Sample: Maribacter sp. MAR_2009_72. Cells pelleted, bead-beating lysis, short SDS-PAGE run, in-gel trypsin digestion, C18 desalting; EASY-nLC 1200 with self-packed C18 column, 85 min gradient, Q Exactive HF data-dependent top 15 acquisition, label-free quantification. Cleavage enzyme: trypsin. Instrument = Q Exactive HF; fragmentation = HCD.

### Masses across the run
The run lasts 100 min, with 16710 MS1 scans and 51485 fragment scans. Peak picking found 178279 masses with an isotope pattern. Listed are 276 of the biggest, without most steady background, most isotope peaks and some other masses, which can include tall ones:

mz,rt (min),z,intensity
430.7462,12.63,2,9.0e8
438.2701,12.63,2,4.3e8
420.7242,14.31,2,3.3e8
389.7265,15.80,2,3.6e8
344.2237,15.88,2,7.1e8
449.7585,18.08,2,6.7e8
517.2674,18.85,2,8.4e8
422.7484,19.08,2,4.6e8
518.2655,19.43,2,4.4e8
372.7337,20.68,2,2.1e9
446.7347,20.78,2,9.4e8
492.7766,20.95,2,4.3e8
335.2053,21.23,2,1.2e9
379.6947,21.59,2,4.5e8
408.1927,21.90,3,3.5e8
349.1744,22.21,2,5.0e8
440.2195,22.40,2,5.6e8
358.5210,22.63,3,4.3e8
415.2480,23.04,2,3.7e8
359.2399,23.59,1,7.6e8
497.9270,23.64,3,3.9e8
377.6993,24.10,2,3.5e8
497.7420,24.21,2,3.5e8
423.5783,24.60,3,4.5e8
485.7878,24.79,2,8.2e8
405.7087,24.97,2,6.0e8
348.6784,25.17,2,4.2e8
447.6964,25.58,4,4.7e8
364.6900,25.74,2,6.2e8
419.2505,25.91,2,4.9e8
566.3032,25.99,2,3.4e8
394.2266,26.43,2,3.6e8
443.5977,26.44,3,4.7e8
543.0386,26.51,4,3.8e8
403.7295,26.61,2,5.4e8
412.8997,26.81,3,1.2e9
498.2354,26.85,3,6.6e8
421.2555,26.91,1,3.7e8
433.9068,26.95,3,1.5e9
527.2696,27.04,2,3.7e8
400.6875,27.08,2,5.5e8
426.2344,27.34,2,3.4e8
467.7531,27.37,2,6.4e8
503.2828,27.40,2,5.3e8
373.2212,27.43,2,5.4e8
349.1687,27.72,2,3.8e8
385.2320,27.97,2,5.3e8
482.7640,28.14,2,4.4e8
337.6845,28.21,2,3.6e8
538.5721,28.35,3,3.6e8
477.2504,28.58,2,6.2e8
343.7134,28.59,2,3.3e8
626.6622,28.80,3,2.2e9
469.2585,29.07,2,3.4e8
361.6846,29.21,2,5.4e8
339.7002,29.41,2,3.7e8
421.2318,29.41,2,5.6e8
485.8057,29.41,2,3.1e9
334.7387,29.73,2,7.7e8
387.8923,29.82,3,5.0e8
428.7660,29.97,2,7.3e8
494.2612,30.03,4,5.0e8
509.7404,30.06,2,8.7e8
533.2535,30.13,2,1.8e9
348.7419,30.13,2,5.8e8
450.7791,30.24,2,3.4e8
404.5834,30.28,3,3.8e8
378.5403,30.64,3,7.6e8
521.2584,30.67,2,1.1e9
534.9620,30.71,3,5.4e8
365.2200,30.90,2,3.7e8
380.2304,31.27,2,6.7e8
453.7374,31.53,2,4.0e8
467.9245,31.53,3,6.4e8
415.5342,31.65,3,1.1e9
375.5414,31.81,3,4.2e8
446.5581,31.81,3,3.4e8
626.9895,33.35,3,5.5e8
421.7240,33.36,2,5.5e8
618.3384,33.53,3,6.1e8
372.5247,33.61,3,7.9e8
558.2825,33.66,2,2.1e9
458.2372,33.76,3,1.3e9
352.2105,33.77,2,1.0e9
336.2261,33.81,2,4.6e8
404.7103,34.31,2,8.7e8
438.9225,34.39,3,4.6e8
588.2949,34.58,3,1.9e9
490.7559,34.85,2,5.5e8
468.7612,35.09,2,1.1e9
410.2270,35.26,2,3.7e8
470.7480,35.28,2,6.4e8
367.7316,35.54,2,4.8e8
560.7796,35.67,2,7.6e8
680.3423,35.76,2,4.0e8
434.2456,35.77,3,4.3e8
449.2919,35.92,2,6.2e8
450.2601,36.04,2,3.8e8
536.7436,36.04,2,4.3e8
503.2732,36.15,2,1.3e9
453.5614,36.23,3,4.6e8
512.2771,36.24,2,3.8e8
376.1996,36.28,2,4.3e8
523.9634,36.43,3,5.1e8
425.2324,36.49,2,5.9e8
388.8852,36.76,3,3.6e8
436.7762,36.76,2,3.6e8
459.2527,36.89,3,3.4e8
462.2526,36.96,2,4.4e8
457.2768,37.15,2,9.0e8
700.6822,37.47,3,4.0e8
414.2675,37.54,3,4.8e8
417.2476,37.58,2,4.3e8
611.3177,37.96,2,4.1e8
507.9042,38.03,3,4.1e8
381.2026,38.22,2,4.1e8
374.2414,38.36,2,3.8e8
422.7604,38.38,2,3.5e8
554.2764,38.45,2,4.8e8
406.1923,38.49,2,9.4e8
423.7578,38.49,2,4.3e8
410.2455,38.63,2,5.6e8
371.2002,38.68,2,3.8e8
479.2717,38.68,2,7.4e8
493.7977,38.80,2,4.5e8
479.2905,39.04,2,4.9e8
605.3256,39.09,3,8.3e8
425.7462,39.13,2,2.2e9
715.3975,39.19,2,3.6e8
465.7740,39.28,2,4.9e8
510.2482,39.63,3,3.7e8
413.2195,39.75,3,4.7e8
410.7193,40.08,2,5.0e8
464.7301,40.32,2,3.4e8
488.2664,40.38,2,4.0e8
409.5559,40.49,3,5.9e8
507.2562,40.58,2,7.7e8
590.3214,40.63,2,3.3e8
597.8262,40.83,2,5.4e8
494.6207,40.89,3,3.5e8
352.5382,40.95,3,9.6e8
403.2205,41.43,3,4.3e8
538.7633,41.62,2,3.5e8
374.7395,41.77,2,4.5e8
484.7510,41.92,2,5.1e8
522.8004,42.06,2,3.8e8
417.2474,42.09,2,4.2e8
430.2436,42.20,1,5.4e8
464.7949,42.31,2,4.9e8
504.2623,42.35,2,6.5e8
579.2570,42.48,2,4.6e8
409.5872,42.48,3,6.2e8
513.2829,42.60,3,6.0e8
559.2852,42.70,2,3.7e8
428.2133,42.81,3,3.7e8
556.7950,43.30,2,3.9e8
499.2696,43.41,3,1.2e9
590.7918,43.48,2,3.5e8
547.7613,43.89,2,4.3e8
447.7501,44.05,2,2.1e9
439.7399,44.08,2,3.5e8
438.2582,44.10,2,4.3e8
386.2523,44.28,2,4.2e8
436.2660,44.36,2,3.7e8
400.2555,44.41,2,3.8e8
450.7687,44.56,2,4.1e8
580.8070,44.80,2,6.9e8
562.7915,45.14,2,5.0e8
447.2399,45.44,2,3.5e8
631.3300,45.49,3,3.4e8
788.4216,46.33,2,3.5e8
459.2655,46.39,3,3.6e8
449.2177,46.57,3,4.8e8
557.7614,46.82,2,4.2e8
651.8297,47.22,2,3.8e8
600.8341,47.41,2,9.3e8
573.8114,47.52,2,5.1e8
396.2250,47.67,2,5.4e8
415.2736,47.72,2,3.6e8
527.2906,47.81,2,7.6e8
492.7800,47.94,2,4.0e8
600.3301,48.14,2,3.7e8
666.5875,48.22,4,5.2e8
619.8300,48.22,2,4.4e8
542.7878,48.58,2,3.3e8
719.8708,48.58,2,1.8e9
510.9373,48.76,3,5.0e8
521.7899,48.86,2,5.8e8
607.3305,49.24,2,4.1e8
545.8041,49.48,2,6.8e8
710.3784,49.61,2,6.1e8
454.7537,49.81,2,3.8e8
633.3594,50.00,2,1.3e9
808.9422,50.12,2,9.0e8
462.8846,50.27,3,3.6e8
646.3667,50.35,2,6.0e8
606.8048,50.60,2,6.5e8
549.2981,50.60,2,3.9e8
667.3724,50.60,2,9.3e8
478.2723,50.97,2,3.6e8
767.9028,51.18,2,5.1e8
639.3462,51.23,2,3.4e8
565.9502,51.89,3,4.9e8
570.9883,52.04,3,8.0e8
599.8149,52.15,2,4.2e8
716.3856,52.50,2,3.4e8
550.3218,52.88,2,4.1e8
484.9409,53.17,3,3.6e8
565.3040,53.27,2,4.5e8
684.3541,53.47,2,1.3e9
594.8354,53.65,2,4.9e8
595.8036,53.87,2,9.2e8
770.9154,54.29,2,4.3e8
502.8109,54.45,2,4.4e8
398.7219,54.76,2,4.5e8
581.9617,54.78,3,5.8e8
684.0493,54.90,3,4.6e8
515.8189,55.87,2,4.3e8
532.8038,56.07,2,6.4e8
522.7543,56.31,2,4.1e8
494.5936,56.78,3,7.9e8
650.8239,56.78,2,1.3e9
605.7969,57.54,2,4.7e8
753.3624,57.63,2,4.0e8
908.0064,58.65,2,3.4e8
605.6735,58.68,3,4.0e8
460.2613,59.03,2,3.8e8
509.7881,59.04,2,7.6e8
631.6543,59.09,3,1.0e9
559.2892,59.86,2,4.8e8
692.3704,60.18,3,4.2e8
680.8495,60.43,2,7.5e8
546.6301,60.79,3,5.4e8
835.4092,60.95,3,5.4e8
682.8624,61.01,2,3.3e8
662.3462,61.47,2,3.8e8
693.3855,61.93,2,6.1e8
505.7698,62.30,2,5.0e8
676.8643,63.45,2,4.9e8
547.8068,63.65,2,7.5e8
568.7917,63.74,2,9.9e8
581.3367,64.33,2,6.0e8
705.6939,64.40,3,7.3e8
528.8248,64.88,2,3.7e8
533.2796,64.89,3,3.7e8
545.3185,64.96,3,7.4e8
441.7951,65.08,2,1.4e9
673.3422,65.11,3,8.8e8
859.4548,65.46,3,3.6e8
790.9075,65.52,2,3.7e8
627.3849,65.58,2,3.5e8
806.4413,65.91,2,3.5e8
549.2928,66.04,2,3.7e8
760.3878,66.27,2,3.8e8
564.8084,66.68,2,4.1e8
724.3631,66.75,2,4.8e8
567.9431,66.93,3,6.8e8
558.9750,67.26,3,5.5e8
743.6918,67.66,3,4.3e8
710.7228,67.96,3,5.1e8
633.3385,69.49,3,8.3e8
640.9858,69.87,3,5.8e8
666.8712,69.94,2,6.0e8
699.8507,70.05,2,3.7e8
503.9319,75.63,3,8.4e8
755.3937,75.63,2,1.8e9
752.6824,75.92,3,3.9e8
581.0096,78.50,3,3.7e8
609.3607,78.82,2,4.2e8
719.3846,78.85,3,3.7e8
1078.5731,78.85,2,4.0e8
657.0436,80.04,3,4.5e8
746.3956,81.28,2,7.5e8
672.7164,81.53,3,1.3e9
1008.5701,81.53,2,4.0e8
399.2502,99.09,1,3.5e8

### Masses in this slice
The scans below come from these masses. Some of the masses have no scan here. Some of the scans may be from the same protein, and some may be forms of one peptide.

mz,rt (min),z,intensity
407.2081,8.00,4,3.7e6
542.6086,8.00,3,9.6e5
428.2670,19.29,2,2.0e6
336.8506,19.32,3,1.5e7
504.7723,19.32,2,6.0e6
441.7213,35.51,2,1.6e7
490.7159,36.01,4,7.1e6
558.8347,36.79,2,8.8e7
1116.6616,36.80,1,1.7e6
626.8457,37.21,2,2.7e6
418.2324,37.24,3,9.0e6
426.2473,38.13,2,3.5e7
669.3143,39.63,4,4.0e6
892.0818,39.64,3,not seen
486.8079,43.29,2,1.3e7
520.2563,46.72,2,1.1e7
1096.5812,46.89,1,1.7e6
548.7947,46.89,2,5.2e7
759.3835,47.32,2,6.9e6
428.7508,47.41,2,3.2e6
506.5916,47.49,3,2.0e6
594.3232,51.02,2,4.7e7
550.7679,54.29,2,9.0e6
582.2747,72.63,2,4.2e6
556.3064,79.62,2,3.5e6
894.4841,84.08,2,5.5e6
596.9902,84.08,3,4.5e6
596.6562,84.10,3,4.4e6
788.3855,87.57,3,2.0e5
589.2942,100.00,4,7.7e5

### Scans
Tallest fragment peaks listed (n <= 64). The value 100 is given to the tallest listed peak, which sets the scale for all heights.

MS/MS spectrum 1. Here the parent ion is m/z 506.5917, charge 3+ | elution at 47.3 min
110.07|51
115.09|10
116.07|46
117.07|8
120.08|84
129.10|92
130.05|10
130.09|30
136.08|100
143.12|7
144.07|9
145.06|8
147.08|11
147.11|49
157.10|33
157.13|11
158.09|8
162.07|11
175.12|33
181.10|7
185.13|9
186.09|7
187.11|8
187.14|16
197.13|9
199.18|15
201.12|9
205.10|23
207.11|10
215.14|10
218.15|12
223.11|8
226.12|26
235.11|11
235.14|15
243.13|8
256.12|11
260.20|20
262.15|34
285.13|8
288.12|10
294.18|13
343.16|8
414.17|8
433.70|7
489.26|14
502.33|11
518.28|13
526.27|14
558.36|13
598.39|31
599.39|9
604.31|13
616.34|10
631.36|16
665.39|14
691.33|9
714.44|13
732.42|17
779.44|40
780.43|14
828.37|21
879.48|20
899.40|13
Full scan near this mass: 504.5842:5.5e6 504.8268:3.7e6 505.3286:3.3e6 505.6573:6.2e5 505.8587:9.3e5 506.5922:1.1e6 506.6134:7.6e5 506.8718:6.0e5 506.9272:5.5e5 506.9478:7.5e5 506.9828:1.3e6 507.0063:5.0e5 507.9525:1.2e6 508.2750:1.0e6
Peptide matches:
1. NGQNPQFTLEEIK, probability 99%
Interpreted peaks:
- 147.11: y1
- 260.20: y2
- 518.28: y4
- 732.42: y6
- 879.48: y7
- 414.17: b4
- 129.10: y1-H2O
- 130.09: y1-NH3
- 120.08: Imm-F

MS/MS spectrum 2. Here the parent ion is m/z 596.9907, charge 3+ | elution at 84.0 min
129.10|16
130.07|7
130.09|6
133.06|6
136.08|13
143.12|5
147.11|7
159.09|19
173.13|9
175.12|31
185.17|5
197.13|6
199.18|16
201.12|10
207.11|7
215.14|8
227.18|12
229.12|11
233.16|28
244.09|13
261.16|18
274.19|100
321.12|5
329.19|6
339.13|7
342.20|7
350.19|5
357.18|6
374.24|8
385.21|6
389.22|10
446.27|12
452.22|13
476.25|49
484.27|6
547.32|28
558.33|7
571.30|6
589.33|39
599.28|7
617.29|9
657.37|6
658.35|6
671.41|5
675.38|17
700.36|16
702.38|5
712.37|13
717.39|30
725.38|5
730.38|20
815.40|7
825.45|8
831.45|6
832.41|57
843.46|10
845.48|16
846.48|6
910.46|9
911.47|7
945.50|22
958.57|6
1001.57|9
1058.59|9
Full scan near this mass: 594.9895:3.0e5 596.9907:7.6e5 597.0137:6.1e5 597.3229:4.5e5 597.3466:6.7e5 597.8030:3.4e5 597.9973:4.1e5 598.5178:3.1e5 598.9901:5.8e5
Peptide matches:
1. DGPSLFLLLDQLSDVR isolated at M+1, probability 99%
Interpreted peaks:
- 175.12: y1
- 274.19: y2
- 389.22: y3
- 476.25: y4
- 589.33: y5
- 717.39: y6
- 832.41: y7
- 945.50: y8
- 1058.59: y9
- 617.29: b6
- 730.38: b7
- 843.46: b8
- 700.36: y6-NH3
- 350.19: y6-H2O^2+
- 815.40: y7-NH3
- 339.13: b4-H2O
- 452.22: b5-H2O
- 599.28: b6-H2O
- 712.37: b7-H2O
- 825.45: b8-H2O
- 702.38: a7
- 173.13: SL-CO internal
- 199.18: LL-CO internal
- 201.12: SL internal
- 227.18: LL internal
- 229.12: LD internal
- 233.16: LF-CO internal
- 244.09: DQ internal
- 261.16: LF internal
- 342.20: LLD internal
- 357.18: LDQ internal
- 374.24: LFL internal
- 558.33: PSLFL internal
- 671.41: PSLFLL internal

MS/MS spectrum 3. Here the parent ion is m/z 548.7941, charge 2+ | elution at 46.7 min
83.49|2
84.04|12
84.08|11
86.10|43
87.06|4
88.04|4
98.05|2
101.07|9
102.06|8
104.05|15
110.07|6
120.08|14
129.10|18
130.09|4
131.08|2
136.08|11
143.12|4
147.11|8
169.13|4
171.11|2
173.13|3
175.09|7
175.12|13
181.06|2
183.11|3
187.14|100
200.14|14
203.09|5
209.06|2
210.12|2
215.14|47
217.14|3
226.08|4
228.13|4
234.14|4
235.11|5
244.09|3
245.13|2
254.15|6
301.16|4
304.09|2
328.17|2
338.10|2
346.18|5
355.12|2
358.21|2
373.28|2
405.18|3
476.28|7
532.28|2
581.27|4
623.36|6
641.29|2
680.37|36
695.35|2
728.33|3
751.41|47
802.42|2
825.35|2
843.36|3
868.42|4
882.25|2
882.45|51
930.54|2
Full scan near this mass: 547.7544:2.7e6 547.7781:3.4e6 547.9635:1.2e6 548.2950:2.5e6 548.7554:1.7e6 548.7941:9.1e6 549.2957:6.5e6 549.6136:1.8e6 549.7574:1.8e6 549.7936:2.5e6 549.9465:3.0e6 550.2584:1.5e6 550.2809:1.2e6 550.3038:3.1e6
Peptide matches:
1. TLMAGFTTVR, probability 99%
Interpreted peaks:
- 175.12: y1
- 476.28: y4
- 623.36: y5
- 680.37: y6
- 751.41: y7
- 882.45: y8
- 215.14: b2
- 346.18: b3
- 358.21: y3-NH3
- 328.17: b3-H2O
- 187.14: a2
- 175.09: MA-CO internal
- 203.09: MA internal
- 217.14: LM-CO internal
- 245.13: LM internal
- 86.10: Imm-L/I
- 104.05: Imm-M
- 120.08: Imm-F

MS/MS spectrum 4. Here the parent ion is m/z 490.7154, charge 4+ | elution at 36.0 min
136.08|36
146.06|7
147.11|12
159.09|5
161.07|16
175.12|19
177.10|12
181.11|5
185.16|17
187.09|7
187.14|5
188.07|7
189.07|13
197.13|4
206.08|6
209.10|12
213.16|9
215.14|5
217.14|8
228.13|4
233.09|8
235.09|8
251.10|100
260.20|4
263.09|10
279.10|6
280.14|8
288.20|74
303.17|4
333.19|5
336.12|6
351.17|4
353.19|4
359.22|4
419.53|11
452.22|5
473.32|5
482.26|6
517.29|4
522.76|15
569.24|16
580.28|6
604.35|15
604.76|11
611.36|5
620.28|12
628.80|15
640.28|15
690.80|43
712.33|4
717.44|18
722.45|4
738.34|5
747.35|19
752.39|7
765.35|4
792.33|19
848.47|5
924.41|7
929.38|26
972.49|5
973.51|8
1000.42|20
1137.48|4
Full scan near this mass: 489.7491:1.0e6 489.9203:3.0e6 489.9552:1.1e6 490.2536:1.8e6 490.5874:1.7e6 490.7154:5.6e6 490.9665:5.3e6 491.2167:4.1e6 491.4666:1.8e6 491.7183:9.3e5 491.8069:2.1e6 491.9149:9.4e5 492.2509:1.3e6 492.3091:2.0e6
Peptide matches:
1. DYGMLTAAHAHGDEGMQR, probability 99%
Interpreted peaks:
- 175.12: y1
- 303.17: y2
- 620.28: y5
- 792.33: y7
- 929.38: y8
- 1000.42: y9
- 1137.48: y10
- 569.24: y10^2+
- 604.76: y11^2+
- 640.28: y12^2+
- 690.80: y13^2+
- 747.35: y14^2+
- 279.10: b2
- 336.12: b3
- 738.34: y14-H2O^2+
- 251.10: a2
- 161.07: GM-CO internal
- 181.11: AH-CO internal
- 187.14: LT-CO internal
- 189.07: GM internal
- 197.13: LT-H2O internal
- 209.10: AH internal
- 215.14: LT internal
- 280.14: AAH internal
- 136.08: Imm-Y

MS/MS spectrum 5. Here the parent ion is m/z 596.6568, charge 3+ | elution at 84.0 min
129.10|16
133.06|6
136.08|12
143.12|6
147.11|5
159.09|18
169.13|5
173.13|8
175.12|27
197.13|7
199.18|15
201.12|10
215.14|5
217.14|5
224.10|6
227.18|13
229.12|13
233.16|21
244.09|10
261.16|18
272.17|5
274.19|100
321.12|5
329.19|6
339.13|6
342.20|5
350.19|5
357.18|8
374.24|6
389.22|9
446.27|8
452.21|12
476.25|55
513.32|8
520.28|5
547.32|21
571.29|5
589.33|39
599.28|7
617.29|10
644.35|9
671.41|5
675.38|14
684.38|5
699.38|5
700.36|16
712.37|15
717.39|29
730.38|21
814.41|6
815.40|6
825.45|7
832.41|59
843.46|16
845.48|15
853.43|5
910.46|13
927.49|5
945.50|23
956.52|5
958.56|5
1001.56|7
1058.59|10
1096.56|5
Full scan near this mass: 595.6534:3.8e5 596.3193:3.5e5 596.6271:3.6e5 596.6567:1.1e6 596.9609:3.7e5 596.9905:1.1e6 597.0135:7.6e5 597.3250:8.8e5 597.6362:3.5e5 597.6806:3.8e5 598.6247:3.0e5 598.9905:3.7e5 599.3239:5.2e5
Peptide matches:
1. DGPSLFLLLDQLSDVR, probability 99%
Interpreted peaks:
- 175.12: y1
- 274.19: y2
- 389.22: y3
- 476.25: y4
- 589.33: y5
- 717.39: y6
- 832.41: y7
- 945.50: y8
- 1058.59: y9
- 617.29: b6
- 730.38: b7
- 843.46: b8
- 699.38: y6-H2O
- 700.36: y6-NH3
- 350.19: y6-H2O^2+
- 814.41: y7-H2O
- 815.40: y7-NH3
- 927.49: y8-H2O
- 339.13: b4-H2O
- 452.21: b5-H2O
- 599.28: b6-H2O
- 712.37: b7-H2O
- 825.45: b8-H2O
- 173.13: SL-CO internal
- 199.18: LL-CO internal
- 201.12: SL internal
- 227.18: LL internal
- 229.12: LD internal
- 244.09: DQ internal
- 342.20: LLD internal
- 357.18: LDQ internal
- 374.24: LFL internal
Another precursor seems to contribute: FLDDKLVLGLQTSIAR (3+, m/z 597.01): b2 261.16, y4 446.27, y5 547.32, y6 675.38, y8 845.48, b9 1001.56

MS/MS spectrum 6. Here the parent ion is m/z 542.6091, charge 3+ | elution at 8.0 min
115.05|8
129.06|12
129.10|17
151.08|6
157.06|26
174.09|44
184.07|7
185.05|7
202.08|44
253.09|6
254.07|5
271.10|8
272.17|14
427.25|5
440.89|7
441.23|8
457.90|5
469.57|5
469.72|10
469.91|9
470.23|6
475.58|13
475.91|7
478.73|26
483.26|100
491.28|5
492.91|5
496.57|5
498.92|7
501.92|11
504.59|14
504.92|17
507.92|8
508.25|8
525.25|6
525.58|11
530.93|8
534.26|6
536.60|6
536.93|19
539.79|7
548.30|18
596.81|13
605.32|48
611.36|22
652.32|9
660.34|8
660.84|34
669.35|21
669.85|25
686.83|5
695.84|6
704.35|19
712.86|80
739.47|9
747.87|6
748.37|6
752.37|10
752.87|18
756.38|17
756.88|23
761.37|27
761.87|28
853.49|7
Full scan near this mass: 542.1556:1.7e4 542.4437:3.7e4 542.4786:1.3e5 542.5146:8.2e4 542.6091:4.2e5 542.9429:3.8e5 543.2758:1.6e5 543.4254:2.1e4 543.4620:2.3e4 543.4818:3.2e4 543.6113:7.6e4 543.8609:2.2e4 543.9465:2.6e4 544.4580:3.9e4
Peptide matches:
1. NSSQNNQNKKPNPR, probability 99%
Interpreted peaks:
- 272.17: y2
- 483.26: y4
- 611.36: y5
- 853.49: y7
- 427.25: y7^2+
- 491.28: y8^2+
- 548.30: y9^2+
- 605.32: y10^2+
- 669.35: y11^2+
- 712.86: y12^2+
- 475.58: y12^3+
- 756.38: y13^2+
- 504.59: y13^3+
- 202.08: b2
- 539.79: y9-NH3^2+
- 596.81: y10-NH3^2+
- 660.84: y11-NH3^2+
- 704.35: y12-NH3^2+
- 747.87: y13-NH3^2+
- 184.07: b2-H2O
- 185.05: b2-NH3
- 271.10: b3-H2O
- 174.09: a2
- 536.60: precursor-H2O^3+
- 536.93: precursor-NH3^3+
- 669.85: y11^2+ isotope
- 748.37: y13-NH3^2+ isotope
- 756.88: y13^2+ isotope

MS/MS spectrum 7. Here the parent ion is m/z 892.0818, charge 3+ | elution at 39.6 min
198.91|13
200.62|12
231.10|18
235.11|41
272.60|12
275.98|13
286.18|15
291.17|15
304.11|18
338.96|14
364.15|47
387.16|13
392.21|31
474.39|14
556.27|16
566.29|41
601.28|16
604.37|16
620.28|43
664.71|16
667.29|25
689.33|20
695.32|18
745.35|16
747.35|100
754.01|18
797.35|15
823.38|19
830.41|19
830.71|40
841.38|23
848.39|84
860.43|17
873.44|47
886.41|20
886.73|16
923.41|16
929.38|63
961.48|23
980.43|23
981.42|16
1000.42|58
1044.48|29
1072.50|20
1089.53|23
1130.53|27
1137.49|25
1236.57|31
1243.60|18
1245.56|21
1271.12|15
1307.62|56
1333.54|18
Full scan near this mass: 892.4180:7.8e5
Compared with scan 4, the neutral mass is about 714.39 Da heavier. The peaks in common include that scan's y5, y8, y9, y10 and y14^2+.
Peptide matches:
1. AITETAKDYGMLTAAHAHGDEGMQR, probability 99%
Interpreted peaks:
- 620.28: y5
- 929.38: y8
- 1000.42: y9
- 1137.49: y10
- 747.35: y14^2+
- 841.38: y16^2+
- 980.43: y18^2+
- 1044.48: y19^2+
- 1130.53: y21^2+
- 1245.56: y23^2+
- 830.71: y23^3+
- 286.18: b3
- 830.41: b8
- 873.44: b17^2+
- 1236.57: y23-H2O^2+
- 689.33: b13-H2O^2+
- 961.48: b19-H2O^2+
- 886.41: precursor-NH3^3+
- 231.10: TE internal

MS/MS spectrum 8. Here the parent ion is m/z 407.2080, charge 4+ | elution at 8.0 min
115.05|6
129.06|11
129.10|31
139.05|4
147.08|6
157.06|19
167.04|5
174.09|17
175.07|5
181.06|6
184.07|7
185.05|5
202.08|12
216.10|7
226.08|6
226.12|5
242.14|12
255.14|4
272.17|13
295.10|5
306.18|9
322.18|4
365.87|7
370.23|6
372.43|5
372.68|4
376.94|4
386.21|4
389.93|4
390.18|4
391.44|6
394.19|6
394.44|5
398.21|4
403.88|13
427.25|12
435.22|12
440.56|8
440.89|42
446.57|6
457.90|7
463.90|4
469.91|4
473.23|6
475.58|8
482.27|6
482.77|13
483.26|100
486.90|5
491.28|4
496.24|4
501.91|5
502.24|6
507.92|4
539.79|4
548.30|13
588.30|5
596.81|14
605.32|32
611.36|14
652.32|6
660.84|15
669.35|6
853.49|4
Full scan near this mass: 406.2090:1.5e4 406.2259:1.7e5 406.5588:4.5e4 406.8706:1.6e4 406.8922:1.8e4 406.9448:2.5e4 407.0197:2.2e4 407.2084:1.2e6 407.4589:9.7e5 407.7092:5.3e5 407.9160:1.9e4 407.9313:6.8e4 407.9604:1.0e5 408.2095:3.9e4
The same neutral mass as scan 6, at another charge and at about the same time. Recurring here: scan 6's y5, y7, y7^2+, y8^2+, y9^2+, y10^2+, y11^2+ and y12^3+.
Peptide matches:
1. NSSQNNQNKKPNPR, probability 99%
Interpreted peaks:
- 272.17: y2
- 386.21: y3
- 483.26: y4
- 242.14: y4^2+
- 611.36: y5
- 306.18: y5^2+
- 370.23: y6^2+
- 853.49: y7
- 427.25: y7^2+
- 491.28: y8^2+
- 548.30: y9^2+
- 365.87: y9^3+
- 605.32: y10^2+
- 403.88: y10^3+
- 669.35: y11^2+
- 446.57: y11^3+
- 475.58: y12^3+
- 202.08: b2
- 255.14: y2-NH3
- 482.77: y8-NH3^2+
- 539.79: y9-NH3^2+
- 596.81: y10-NH3^2+
- 660.84: y11-NH3^2+
- 184.07: b2-H2O
- 185.05: b2-NH3
- 174.09: a2
- 147.08: SS-CO internal
- 157.06: SS-H2O internal
- 175.07: SS internal
- 216.10: SQ internal

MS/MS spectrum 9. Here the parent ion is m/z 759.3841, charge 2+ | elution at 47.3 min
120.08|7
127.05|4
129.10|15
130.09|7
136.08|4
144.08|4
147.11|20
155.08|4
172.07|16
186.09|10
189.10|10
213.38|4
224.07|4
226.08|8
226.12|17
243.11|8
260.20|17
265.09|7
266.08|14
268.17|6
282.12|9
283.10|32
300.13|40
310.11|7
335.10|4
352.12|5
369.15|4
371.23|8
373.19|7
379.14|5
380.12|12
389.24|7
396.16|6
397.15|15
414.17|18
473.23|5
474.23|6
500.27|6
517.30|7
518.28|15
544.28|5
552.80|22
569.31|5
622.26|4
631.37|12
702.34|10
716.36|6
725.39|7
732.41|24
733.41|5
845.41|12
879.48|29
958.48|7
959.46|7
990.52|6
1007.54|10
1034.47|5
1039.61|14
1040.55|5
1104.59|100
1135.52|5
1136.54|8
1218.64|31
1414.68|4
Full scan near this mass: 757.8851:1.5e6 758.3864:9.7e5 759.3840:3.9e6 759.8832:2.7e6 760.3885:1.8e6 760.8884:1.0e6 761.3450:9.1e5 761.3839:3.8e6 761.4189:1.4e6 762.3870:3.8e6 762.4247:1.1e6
Same neutral mass as scan 1, at another charge and at about the same time. Recurring here: that scan's b4, y1, y2, y4, y6 and y7.
Peptide matches:
1. NGQNPQFTLEEIK, probability 99%
Interpreted peaks:
- 147.11: y1
- 260.20: y2
- 389.24: y3
- 518.28: y4
- 631.37: y5
- 732.41: y6
- 879.48: y7
- 1007.54: y8
- 1104.59: y9
- 552.80: y9^2+
- 1218.64: y10
- 172.07: b2
- 300.13: b3
- 414.17: b4
- 129.10: y1-H2O
- 130.09: y1-NH3
- 371.23: y3-H2O
- 990.52: y8-NH3
- 544.28: y9-NH3^2+
- 282.12: b3-H2O
- 283.10: b3-NH3
- 396.16: b4-H2O
- 397.15: b4-NH3
- 622.26: b6-NH3
- 144.08: a2
- 186.09: GQ internal
- 226.12: PQ internal
- 243.11: QN internal
- 373.19: PQF internal
- 473.23: TLEE internal
- 474.23: PQFT internal
- 716.36: PQFTLE internal
- 120.08: Imm-F

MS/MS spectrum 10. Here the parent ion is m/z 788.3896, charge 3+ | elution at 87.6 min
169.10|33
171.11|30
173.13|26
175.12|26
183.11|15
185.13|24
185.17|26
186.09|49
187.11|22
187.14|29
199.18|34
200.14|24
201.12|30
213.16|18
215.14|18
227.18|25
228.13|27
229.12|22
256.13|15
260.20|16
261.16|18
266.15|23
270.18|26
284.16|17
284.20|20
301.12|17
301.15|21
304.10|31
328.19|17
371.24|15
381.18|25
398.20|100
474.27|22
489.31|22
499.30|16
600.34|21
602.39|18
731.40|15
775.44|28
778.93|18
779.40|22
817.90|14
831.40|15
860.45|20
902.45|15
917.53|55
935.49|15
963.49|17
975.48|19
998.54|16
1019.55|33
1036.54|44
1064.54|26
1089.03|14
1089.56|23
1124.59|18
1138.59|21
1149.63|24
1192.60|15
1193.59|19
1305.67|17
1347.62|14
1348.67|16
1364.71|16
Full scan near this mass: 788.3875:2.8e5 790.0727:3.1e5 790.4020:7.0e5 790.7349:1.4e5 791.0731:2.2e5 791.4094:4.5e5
Peptide matches: no confident match

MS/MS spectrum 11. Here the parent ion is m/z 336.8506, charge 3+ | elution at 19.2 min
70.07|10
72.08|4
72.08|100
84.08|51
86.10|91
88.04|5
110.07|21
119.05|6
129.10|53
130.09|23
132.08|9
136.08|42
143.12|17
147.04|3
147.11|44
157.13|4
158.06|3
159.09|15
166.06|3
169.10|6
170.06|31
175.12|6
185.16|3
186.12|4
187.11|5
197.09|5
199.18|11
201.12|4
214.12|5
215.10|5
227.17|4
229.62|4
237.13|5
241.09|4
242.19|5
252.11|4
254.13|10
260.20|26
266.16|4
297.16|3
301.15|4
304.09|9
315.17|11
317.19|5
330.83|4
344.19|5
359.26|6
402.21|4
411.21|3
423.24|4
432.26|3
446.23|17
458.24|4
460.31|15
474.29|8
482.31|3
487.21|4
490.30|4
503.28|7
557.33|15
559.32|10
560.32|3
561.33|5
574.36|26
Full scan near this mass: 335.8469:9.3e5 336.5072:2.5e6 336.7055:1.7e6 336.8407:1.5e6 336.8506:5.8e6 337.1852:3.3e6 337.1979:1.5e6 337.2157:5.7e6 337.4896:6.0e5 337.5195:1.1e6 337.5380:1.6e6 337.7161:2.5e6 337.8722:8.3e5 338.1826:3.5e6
Peptide matches:
1. YKDGADVIK, probability 85%
Interpreted peaks:
- 147.11: y1
- 260.20: y2
- 359.26: y3
- 474.29: y4
- 423.24: y8^2+
- 129.10: y1-H2O
- 130.09: y1-NH3
- 242.19: y2-H2O
- 187.11: DV-CO internal
- 215.10: DV internal
- 301.15: KDG internal
- 72.08: Imm-V
- 84.08: Imm-K-NH3
- 86.10: Imm-L/I
- 88.04: Imm-D
- 136.08: Imm-Y

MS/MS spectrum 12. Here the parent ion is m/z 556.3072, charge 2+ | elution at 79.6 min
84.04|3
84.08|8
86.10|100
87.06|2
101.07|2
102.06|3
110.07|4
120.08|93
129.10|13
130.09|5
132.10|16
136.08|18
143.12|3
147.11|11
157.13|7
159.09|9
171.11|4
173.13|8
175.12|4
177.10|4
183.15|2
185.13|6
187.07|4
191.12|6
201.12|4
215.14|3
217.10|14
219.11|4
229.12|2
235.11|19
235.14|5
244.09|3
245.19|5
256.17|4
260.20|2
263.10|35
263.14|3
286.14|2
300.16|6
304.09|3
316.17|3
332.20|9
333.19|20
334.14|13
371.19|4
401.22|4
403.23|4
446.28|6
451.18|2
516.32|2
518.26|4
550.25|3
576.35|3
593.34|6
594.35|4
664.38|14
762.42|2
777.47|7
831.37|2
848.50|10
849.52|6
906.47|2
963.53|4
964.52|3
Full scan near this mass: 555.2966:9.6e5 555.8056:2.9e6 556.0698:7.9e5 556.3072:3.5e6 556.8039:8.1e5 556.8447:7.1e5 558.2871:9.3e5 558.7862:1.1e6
Peptide matches:
1. FDALAFLWK isolated at M+1, probability 99%
Interpreted peaks:
- 147.11: y1
- 333.19: y2
- 446.28: y3
- 593.34: y4
- 664.38: y5
- 777.47: y6
- 848.50: y7
- 963.53: y8
- 263.10: b2
- 334.14: b3
- 518.26: b5
- 129.10: y1-H2O
- 130.09: y1-NH3
- 316.17: y2-NH3
- 235.11: a2
- 157.13: AL-CO internal
- 185.13: AL internal
- 187.07: DA internal
- 191.12: AF-CO internal
- 219.11: AF internal
- 256.17: ALA internal
- 300.16: DAL internal
- 332.20: LAF internal
- 371.19: DALA internal
- 403.23: ALAF internal
- 84.08: Imm-K-NH3
- 86.10: Imm-L/I
- 120.08: Imm-F
- 159.09: Imm-W

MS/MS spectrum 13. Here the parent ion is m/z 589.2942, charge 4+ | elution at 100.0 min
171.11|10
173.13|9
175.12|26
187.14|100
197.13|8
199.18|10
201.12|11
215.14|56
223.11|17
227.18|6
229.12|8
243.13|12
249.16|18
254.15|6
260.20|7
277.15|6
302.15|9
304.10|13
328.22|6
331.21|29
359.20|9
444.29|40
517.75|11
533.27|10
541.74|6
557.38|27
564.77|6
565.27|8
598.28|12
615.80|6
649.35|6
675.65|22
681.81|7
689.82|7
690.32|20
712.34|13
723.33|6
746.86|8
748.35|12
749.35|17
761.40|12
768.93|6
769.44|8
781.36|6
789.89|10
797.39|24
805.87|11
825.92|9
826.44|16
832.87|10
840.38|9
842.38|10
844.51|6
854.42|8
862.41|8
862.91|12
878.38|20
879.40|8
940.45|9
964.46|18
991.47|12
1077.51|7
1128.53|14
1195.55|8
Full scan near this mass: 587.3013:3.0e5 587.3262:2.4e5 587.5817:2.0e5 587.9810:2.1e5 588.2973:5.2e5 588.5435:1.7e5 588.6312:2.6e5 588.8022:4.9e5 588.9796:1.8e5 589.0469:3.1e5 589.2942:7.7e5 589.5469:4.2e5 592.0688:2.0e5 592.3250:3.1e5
Peptide matches:
1. TVLP[+15.9949]GFIDMHVHIESESSPSR, probability 90%
2. TVLPGFIDM[+15.9949]HVHIESESSPSR, probability 5%
Interpreted peaks (first sequence):
- 175.12: y1
- 359.20: y3
- 533.27: y5
- 749.35: y7
- 878.38: y8
- 991.47: y9
- 1128.53: y10
- 564.77: y10^2+
- 748.35: y13^2+
- 805.87: y14^2+
- 862.41: y15^2+
- 964.46: y17^2+
- 1077.51: y19^2+
- 201.12: b2
- 173.13: a2
- 565.27: y10^2+ isotope
- 862.91: y15^2+ isotope

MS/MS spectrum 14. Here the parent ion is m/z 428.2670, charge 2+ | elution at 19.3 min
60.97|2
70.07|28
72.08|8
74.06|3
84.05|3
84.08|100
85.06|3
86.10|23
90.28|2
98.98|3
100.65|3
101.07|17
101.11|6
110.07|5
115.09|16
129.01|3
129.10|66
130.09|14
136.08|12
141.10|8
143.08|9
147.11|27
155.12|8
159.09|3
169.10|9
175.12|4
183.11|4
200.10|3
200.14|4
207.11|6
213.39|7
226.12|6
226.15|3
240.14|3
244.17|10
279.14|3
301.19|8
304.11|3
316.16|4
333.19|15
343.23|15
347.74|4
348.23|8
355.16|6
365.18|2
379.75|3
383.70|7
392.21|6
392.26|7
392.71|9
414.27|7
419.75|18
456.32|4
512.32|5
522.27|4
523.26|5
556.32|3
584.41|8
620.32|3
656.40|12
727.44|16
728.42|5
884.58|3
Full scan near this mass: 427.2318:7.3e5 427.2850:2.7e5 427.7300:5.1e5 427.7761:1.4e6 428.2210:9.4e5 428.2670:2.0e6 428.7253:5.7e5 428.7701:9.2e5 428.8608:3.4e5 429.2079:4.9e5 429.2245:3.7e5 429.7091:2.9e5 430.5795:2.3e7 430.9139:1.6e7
Peptide matches:
1. KALEIGPK, probability 99%
Interpreted peaks:
- 147.11: y1
- 244.17: y2
- 301.19: y3
- 414.27: y4
- 656.40: y6
- 727.44: y7
- 200.14: b2
- 129.10: y1-H2O
- 130.09: y1-NH3
- 183.11: b2-NH3
- 101.11: a1
- 419.75: precursor-NH3^2+
- 70.07: Imm-P
- 84.05: Imm-E-H2O
- 84.08: Imm-K-NH3
- 86.10: Imm-L/I

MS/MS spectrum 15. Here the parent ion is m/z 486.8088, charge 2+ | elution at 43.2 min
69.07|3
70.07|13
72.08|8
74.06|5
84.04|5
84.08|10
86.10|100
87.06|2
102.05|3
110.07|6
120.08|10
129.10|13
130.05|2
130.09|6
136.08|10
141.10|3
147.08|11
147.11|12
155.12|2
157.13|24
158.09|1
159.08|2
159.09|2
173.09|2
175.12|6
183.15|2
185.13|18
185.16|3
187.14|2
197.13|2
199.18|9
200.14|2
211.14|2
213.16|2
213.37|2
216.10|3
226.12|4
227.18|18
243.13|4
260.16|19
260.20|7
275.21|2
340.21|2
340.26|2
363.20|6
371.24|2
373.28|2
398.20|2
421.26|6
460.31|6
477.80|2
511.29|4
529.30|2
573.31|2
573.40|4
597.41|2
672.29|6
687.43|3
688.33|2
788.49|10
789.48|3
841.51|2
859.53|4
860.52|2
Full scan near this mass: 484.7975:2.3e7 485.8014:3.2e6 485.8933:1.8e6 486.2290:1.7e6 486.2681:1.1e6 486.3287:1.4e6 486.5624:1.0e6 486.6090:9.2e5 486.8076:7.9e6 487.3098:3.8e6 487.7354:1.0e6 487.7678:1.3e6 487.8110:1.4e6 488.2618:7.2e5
Peptide matches:
1. LATNLSLIK, probability 85%
2. LATNISLIK, probability 15%
Interpreted peaks (first sequence):
- 147.11: y1
- 260.20: y2
- 373.28: y3
- 460.31: y4
- 573.40: y5
- 687.43: y6
- 788.49: y7
- 859.53: y8
- 185.13: b2
- 129.10: y1-H2O
- 130.09: y1-NH3
- 841.51: y8-H2O
- 421.26: y8-H2O^2+
- 157.13: a2
- 477.80: precursor-H2O^2+
- 173.09: AT internal
- 199.18: LI-CO internal
- 216.10: TN internal
- 227.18: LI internal
- 74.06: Imm-T
- 84.08: Imm-K-NH3
- 86.10: Imm-L/I
- 87.06: Imm-N

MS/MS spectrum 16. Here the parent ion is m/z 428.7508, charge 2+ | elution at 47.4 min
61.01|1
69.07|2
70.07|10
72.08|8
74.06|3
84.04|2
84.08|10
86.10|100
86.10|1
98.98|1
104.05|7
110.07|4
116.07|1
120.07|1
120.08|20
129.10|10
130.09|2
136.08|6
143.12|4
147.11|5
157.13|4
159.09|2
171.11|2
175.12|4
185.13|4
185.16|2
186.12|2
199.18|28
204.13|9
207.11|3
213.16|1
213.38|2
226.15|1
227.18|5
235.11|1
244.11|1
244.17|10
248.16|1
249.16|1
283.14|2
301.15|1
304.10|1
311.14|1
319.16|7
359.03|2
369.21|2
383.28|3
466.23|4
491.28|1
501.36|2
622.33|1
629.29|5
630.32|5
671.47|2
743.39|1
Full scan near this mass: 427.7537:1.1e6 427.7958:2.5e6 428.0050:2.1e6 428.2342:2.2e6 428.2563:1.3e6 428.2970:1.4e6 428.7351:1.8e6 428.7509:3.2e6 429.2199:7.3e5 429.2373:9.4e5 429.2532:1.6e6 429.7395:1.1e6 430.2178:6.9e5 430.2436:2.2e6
Peptide matches: no confident match

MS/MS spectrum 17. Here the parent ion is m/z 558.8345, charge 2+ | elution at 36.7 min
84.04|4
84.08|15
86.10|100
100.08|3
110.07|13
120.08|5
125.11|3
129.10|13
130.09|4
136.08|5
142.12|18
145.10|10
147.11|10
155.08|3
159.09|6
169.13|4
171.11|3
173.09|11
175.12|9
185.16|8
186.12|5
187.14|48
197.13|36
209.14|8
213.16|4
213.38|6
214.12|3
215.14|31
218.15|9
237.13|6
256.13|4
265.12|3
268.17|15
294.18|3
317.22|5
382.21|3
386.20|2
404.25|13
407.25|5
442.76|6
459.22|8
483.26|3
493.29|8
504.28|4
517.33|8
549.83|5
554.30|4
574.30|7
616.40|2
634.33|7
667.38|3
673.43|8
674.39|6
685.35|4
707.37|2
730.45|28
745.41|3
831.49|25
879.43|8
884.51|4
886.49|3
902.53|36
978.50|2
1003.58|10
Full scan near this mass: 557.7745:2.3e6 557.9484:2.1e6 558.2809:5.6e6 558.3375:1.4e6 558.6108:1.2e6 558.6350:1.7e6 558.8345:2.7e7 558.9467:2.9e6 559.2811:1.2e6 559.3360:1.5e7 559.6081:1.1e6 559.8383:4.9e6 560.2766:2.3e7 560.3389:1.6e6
Peptide matches:
1. ITATGGVLSVAK, probability 99%
Interpreted peaks:
- 147.11: y1
- 218.15: y2
- 317.22: y3
- 404.25: y4
- 517.33: y5
- 616.40: y6
- 673.43: y7
- 730.45: y8
- 831.49: y9
- 902.53: y10
- 1003.58: y11
- 215.14: b2
- 129.10: y1-H2O
- 130.09: y1-NH3
- 407.25: y9-H2O^2+
- 442.76: y10-H2O^2+
- 493.29: y11-H2O^2+
- 197.13: b2-H2O
- 268.17: b3-H2O
- 483.26: b6-H2O
- 187.14: a2
- 549.83: precursor-H2O^2+
- 145.10: TA-CO internal
- 155.08: TA-H2O internal
- 171.11: VA internal
- 173.09: TA internal
- 185.16: VL-CO internal
- 213.16: VL internal
- 214.12: GGV internal
- 84.08: Imm-K-NH3
- 86.10: Imm-L/I

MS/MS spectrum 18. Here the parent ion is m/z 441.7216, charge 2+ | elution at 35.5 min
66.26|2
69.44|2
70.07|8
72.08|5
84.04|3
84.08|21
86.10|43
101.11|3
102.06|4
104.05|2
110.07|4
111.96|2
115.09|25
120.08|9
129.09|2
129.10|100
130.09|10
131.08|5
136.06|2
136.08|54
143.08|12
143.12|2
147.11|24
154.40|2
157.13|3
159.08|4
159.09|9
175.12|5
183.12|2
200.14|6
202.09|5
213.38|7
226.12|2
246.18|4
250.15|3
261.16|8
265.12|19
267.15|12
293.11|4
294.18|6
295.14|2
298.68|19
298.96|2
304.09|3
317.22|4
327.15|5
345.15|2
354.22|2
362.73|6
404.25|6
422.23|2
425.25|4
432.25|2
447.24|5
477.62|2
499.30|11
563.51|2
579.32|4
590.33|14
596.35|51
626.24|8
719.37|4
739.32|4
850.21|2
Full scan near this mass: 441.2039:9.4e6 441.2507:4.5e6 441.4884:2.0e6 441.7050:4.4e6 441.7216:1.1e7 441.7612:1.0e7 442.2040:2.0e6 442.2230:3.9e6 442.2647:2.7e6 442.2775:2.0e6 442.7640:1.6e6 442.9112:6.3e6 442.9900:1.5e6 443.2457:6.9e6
Peptide matches:
1. YEWSAVK, probability 99%
Interpreted peaks:
- 147.11: y1
- 246.18: y2
- 317.22: y3
- 404.25: y4
- 590.33: y5
- 719.37: y6
- 293.11: b2
- 129.10: y1-H2O
- 130.09: y1-NH3
- 265.12: a2
- 327.15: WSA-H2O internal
- 345.15: WSA internal
- 72.08: Imm-V
- 84.04: Imm-E-H2O
- 84.08: Imm-K-NH3
- 101.11: Imm-K
- 102.06: Imm-E
- 136.08: Imm-Y
- 159.09: Imm-W

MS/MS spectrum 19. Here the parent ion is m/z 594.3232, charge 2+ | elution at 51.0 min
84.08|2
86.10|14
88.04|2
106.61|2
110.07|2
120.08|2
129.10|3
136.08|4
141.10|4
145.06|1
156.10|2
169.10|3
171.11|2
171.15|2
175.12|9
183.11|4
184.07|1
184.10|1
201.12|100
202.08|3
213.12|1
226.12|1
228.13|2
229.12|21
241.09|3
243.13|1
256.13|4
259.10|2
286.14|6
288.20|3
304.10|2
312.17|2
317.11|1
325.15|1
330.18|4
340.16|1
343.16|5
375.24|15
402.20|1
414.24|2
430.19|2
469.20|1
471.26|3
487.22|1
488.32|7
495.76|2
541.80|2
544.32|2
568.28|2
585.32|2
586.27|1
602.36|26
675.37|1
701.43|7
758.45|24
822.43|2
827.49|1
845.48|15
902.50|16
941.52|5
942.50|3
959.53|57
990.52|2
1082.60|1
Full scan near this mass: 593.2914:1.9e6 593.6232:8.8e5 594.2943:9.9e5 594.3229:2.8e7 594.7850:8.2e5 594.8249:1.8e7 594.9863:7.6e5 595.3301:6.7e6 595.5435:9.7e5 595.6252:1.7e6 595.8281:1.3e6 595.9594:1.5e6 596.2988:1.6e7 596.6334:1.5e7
Peptide matches:
1. DLGGSGVNISLR, probability 99%
Interpreted peaks:
- 175.12: y1
- 288.20: y2
- 375.24: y3
- 488.32: y4
- 602.36: y5
- 701.43: y6
- 758.45: y7
- 845.48: y8
- 902.50: y9
- 959.53: y10
- 229.12: b2
- 286.14: b3
- 343.16: b4
- 430.19: b5
- 487.22: b6
- 414.24: y8-H2O^2+
- 941.52: y10-H2O
- 942.50: y10-NH3
- 471.26: y10-H2O^2+
- 325.15: b4-H2O
- 469.20: b6-H2O
- 568.28: b7-H2O
- 88.04: a1
- 201.12: a2
- 402.20: a5
- 585.32: precursor-H2O^2+
- 145.06: GS internal
- 171.11: LG internal
- 184.07: GGS-H2O internal
- 202.08: GGS internal
- 228.13: NI internal
- 259.10: GGSG internal
- 86.10: Imm-L/I

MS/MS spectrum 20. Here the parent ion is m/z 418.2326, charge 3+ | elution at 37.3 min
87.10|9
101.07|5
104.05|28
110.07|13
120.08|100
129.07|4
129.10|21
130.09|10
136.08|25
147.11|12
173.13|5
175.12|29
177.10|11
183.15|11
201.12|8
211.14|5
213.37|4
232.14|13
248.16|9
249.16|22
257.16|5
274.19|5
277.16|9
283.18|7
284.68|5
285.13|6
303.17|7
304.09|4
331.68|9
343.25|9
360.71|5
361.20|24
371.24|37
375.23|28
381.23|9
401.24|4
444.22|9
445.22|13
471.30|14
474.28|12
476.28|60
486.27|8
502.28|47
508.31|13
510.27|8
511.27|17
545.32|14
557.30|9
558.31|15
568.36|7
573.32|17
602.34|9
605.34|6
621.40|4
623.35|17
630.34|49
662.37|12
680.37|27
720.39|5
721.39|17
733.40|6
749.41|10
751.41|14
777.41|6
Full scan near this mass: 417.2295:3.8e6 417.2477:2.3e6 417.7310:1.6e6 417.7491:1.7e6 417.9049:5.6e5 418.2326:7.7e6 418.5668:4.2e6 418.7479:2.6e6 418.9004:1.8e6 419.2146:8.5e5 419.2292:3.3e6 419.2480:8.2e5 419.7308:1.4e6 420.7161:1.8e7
Relative to scan 3, this peptide measures about 156.10 Da heavier. The peaks in common include that scan's y1, y4, y5, y6 and y7. Shifted by that mass: that scan's b2 to 371.24 (b3 here), b3 to 502.28 (b4 here).
Peptide matches:
1. RTLMAGFTTVR, probability 99%
Interpreted peaks:
- 175.12: y1
- 274.19: y2
- 375.23: y3
- 476.28: y4
- 623.35: y5
- 680.37: y6
- 751.41: y7
- 371.24: b3
- 502.28: b4
- 573.32: b5
- 630.34: b6
- 777.41: b7
- 257.16: y2-NH3
- 605.34: y5-H2O
- 303.17: y5-H2O^2+
- 662.37: y6-H2O
- 331.68: y6-H2O^2+
- 733.40: y7-H2O
- 343.25: a3
- 474.28: a4
- 545.32: a5
- 602.34: a6
- 749.41: a7
- 101.07: AG-CO internal
- 129.07: AG internal
- 173.13: TV-CO internal
- 201.12: TV internal
- 104.05: Imm-M
- 120.08: Imm-F

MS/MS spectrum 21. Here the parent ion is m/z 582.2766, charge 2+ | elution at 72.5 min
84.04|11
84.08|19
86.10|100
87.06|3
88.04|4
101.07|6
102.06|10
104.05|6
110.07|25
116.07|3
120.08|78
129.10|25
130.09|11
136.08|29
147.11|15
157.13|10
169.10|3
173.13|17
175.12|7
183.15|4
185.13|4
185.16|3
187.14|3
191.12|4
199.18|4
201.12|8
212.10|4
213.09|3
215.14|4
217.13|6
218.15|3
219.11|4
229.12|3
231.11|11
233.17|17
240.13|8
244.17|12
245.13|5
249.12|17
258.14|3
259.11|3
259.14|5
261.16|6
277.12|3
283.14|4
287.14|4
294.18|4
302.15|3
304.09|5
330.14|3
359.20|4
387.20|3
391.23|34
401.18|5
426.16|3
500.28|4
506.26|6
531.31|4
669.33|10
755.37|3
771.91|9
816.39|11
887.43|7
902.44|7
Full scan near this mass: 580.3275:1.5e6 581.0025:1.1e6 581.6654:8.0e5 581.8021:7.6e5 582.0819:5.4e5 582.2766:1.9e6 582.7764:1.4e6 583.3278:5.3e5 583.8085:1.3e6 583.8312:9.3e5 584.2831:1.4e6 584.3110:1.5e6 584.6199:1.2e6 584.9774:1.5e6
Peptide matches:
1. EFAFYDPFK, probability 99%
Interpreted peaks:
- 147.11: y1
- 294.18: y2
- 391.23: y3
- 506.26: y4
- 669.33: y5
- 816.39: y6
- 887.43: y7
- 277.12: b2
- 129.10: y1-H2O
- 130.09: y1-NH3
- 259.11: b2-H2O
- 330.14: b3-H2O
- 102.06: a1
- 249.12: a2
- 426.16: FYD internal
- 84.04: Imm-E-H2O
- 84.08: Imm-K-NH3
- 88.04: Imm-D
- 120.08: Imm-F
- 136.08: Imm-Y

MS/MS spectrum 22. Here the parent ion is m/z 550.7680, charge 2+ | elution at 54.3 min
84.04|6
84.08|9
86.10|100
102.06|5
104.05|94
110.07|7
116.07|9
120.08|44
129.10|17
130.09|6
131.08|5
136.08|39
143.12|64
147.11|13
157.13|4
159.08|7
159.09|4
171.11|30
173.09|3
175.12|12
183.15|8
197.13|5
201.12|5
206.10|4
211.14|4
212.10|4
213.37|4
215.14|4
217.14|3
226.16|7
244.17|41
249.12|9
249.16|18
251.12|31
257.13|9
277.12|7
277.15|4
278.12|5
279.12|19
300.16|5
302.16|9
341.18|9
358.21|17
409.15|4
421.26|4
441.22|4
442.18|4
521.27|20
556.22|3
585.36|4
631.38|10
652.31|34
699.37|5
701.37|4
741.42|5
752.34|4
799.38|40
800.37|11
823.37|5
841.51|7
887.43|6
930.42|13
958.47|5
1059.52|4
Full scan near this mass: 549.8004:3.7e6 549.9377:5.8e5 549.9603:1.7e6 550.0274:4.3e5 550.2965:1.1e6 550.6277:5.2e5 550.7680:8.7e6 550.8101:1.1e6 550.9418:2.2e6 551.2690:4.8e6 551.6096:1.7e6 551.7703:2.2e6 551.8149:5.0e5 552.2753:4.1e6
Peptide matches:
1. GLMFMYNPK, probability 99%
Interpreted peaks:
- 147.11: y1
- 244.17: y2
- 358.21: y3
- 521.27: y4
- 652.31: y5
- 799.38: y6
- 930.42: y7
- 171.11: b2
- 302.16: b3
- 129.10: y1-H2O
- 130.09: y1-NH3
- 226.16: y2-H2O
- 341.18: y3-NH3
- 143.12: a2
- 212.10: NP internal
- 251.12: MF-CO internal
- 279.12: MF internal
- 409.15: MYN internal
- 442.18: FMY internal
- 556.22: FMYN internal
- 84.08: Imm-K-NH3
- 86.10: Imm-L/I
- 104.05: Imm-M
- 120.08: Imm-F
- 136.08: Imm-Y

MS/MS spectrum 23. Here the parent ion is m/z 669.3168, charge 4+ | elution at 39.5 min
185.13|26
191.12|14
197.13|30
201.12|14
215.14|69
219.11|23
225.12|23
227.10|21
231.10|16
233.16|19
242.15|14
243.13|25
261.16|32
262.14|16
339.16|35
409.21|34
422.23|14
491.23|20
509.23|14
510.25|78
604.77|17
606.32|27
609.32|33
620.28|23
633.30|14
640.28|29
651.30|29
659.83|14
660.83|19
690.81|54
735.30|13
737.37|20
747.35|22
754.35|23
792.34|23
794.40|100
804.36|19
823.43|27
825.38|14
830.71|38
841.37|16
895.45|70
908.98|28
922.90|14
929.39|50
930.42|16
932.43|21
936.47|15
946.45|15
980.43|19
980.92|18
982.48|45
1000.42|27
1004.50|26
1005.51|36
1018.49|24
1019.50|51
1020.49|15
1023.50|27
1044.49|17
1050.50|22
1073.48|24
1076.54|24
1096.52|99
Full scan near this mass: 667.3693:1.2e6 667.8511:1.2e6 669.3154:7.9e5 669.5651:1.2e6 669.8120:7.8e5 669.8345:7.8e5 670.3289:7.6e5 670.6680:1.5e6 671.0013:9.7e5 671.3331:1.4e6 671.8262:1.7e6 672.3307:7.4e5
Same neutral mass as scan 7, in a different charge state and at about the same time. Shared peaks include that scan's y5, y8, y9, y14^2+, y16^2+, y18^2+, y19^2+ and y23^3+.
Peptide matches:
1. AITETAKDYGMLTAAHAHGDEGMQR, probability 99%
Interpreted peaks:
- 491.23: y4
- 620.28: y5
- 735.30: y6
- 792.34: y7
- 929.39: y8
- 1000.42: y9
- 604.77: y11^2+
- 640.28: y12^2+
- 690.81: y13^2+
- 747.35: y14^2+
- 841.37: y16^2+
- 922.90: y17^2+
- 980.43: y18^2+
- 1044.49: y19^2+
- 830.71: y23^3+
- 185.13: b2
- 1050.50: b10
- 804.36: y15-NH3^2+

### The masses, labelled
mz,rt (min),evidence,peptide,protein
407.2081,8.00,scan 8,NSSQNNQNKKPNPR,-
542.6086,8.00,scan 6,NSSQNNQNKKPNPR,-
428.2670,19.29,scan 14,KALEIGPK,a variant or close relative of Amidohydrolase family protein (A0ABU7IQ27)
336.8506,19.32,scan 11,YKDGADVIK,Amidohydrolase family protein (A0ABU7IQ27) (or a close relative)
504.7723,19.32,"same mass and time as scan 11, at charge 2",YKDGADVIK,Amidohydrolase family protein (A0ABU7IQ27) (or a close relative)
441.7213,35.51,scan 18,YEWSAVK,-
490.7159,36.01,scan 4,DYGMLTAAHAHGDEGMQR,Amidohydrolase family protein (A0ABU7IQ27)
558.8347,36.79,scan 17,ITATGGVLSVAK,Amidohydrolase family protein (A0ABU7IQ27)
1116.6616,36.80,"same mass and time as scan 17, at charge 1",ITATGGVLSVAK,Amidohydrolase family protein (A0ABU7IQ27)
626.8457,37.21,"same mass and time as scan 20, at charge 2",RTLMAGFTTVR,Amidohydrolase family protein (A0ABU7IQ27)
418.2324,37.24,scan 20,RTLMAGFTTVR,Amidohydrolase family protein (A0ABU7IQ27)
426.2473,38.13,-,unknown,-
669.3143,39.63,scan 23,AITETAKDYGMLTAAHAHGDEGMQR,Amidohydrolase family protein (A0ABU7IQ27)
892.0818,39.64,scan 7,AITETAKDYGMLTAAHAHGDEGMQR,Amidohydrolase family protein (A0ABU7IQ27)
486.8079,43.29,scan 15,LATNLSLIK,Amylosucrase (A0A1H4KIH4)
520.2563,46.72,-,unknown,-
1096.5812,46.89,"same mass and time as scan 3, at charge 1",TLMAGFTTVR,Amidohydrolase family protein (A0ABU7IQ27)
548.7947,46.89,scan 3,TLMAGFTTVR,Amidohydrolase family protein (A0ABU7IQ27)
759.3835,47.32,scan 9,NGQNPQFTLEEIK,Amidohydrolase family protein (A0ABU7IQ27)
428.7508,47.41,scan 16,unknown,-
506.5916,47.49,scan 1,NGQNPQFTLEEIK,Amidohydrolase family protein (A0ABU7IQ27)
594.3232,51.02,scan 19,DLGGSGVNISLR,Amidohydrolase family protein (A0ABU7IQ27)
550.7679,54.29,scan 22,GLMFMYNPK,Amylosucrase (A0A1H4KIH4)
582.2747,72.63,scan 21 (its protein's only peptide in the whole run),EFAFYDPFK,VOC domain-containing protein (A0ABY0U7E0) (rests on one peptide)
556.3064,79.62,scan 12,FDALAFLWK isolated at M+1,Amylosucrase (A0A1H4KIH4)
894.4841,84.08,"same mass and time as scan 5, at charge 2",DGPSLFLLLDQLSDVR,-
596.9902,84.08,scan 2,DGPSLFLLLDQLSDVR isolated at M+1,-
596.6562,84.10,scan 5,DGPSLFLLLDQLSDVR,-
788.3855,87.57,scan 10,unknown,-
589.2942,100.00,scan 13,TVLP[+15.9949]GFIDMHVHIESESSPSR (site uncertain),Amidohydrolase family protein (A0ABU7IQ27)

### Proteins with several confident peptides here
- Scans 1, 3, 4, 7, 9, 11, 13, 14, 17, 19, 20 and 23: 10 peptides of Amidohydrolase family protein (V1I91_01770, A0ABU7IQ27, Maribacter cobaltidurans) or of its close relatives.
- Scans 12, 15 and 22: 3 peptides of Amylosucrase (SAMN05192540_0950, A0A1H4KIH4, Maribacter dokdonensis). These scans cover residues 28-36, 277-285 and 430-438 of its 643 residues.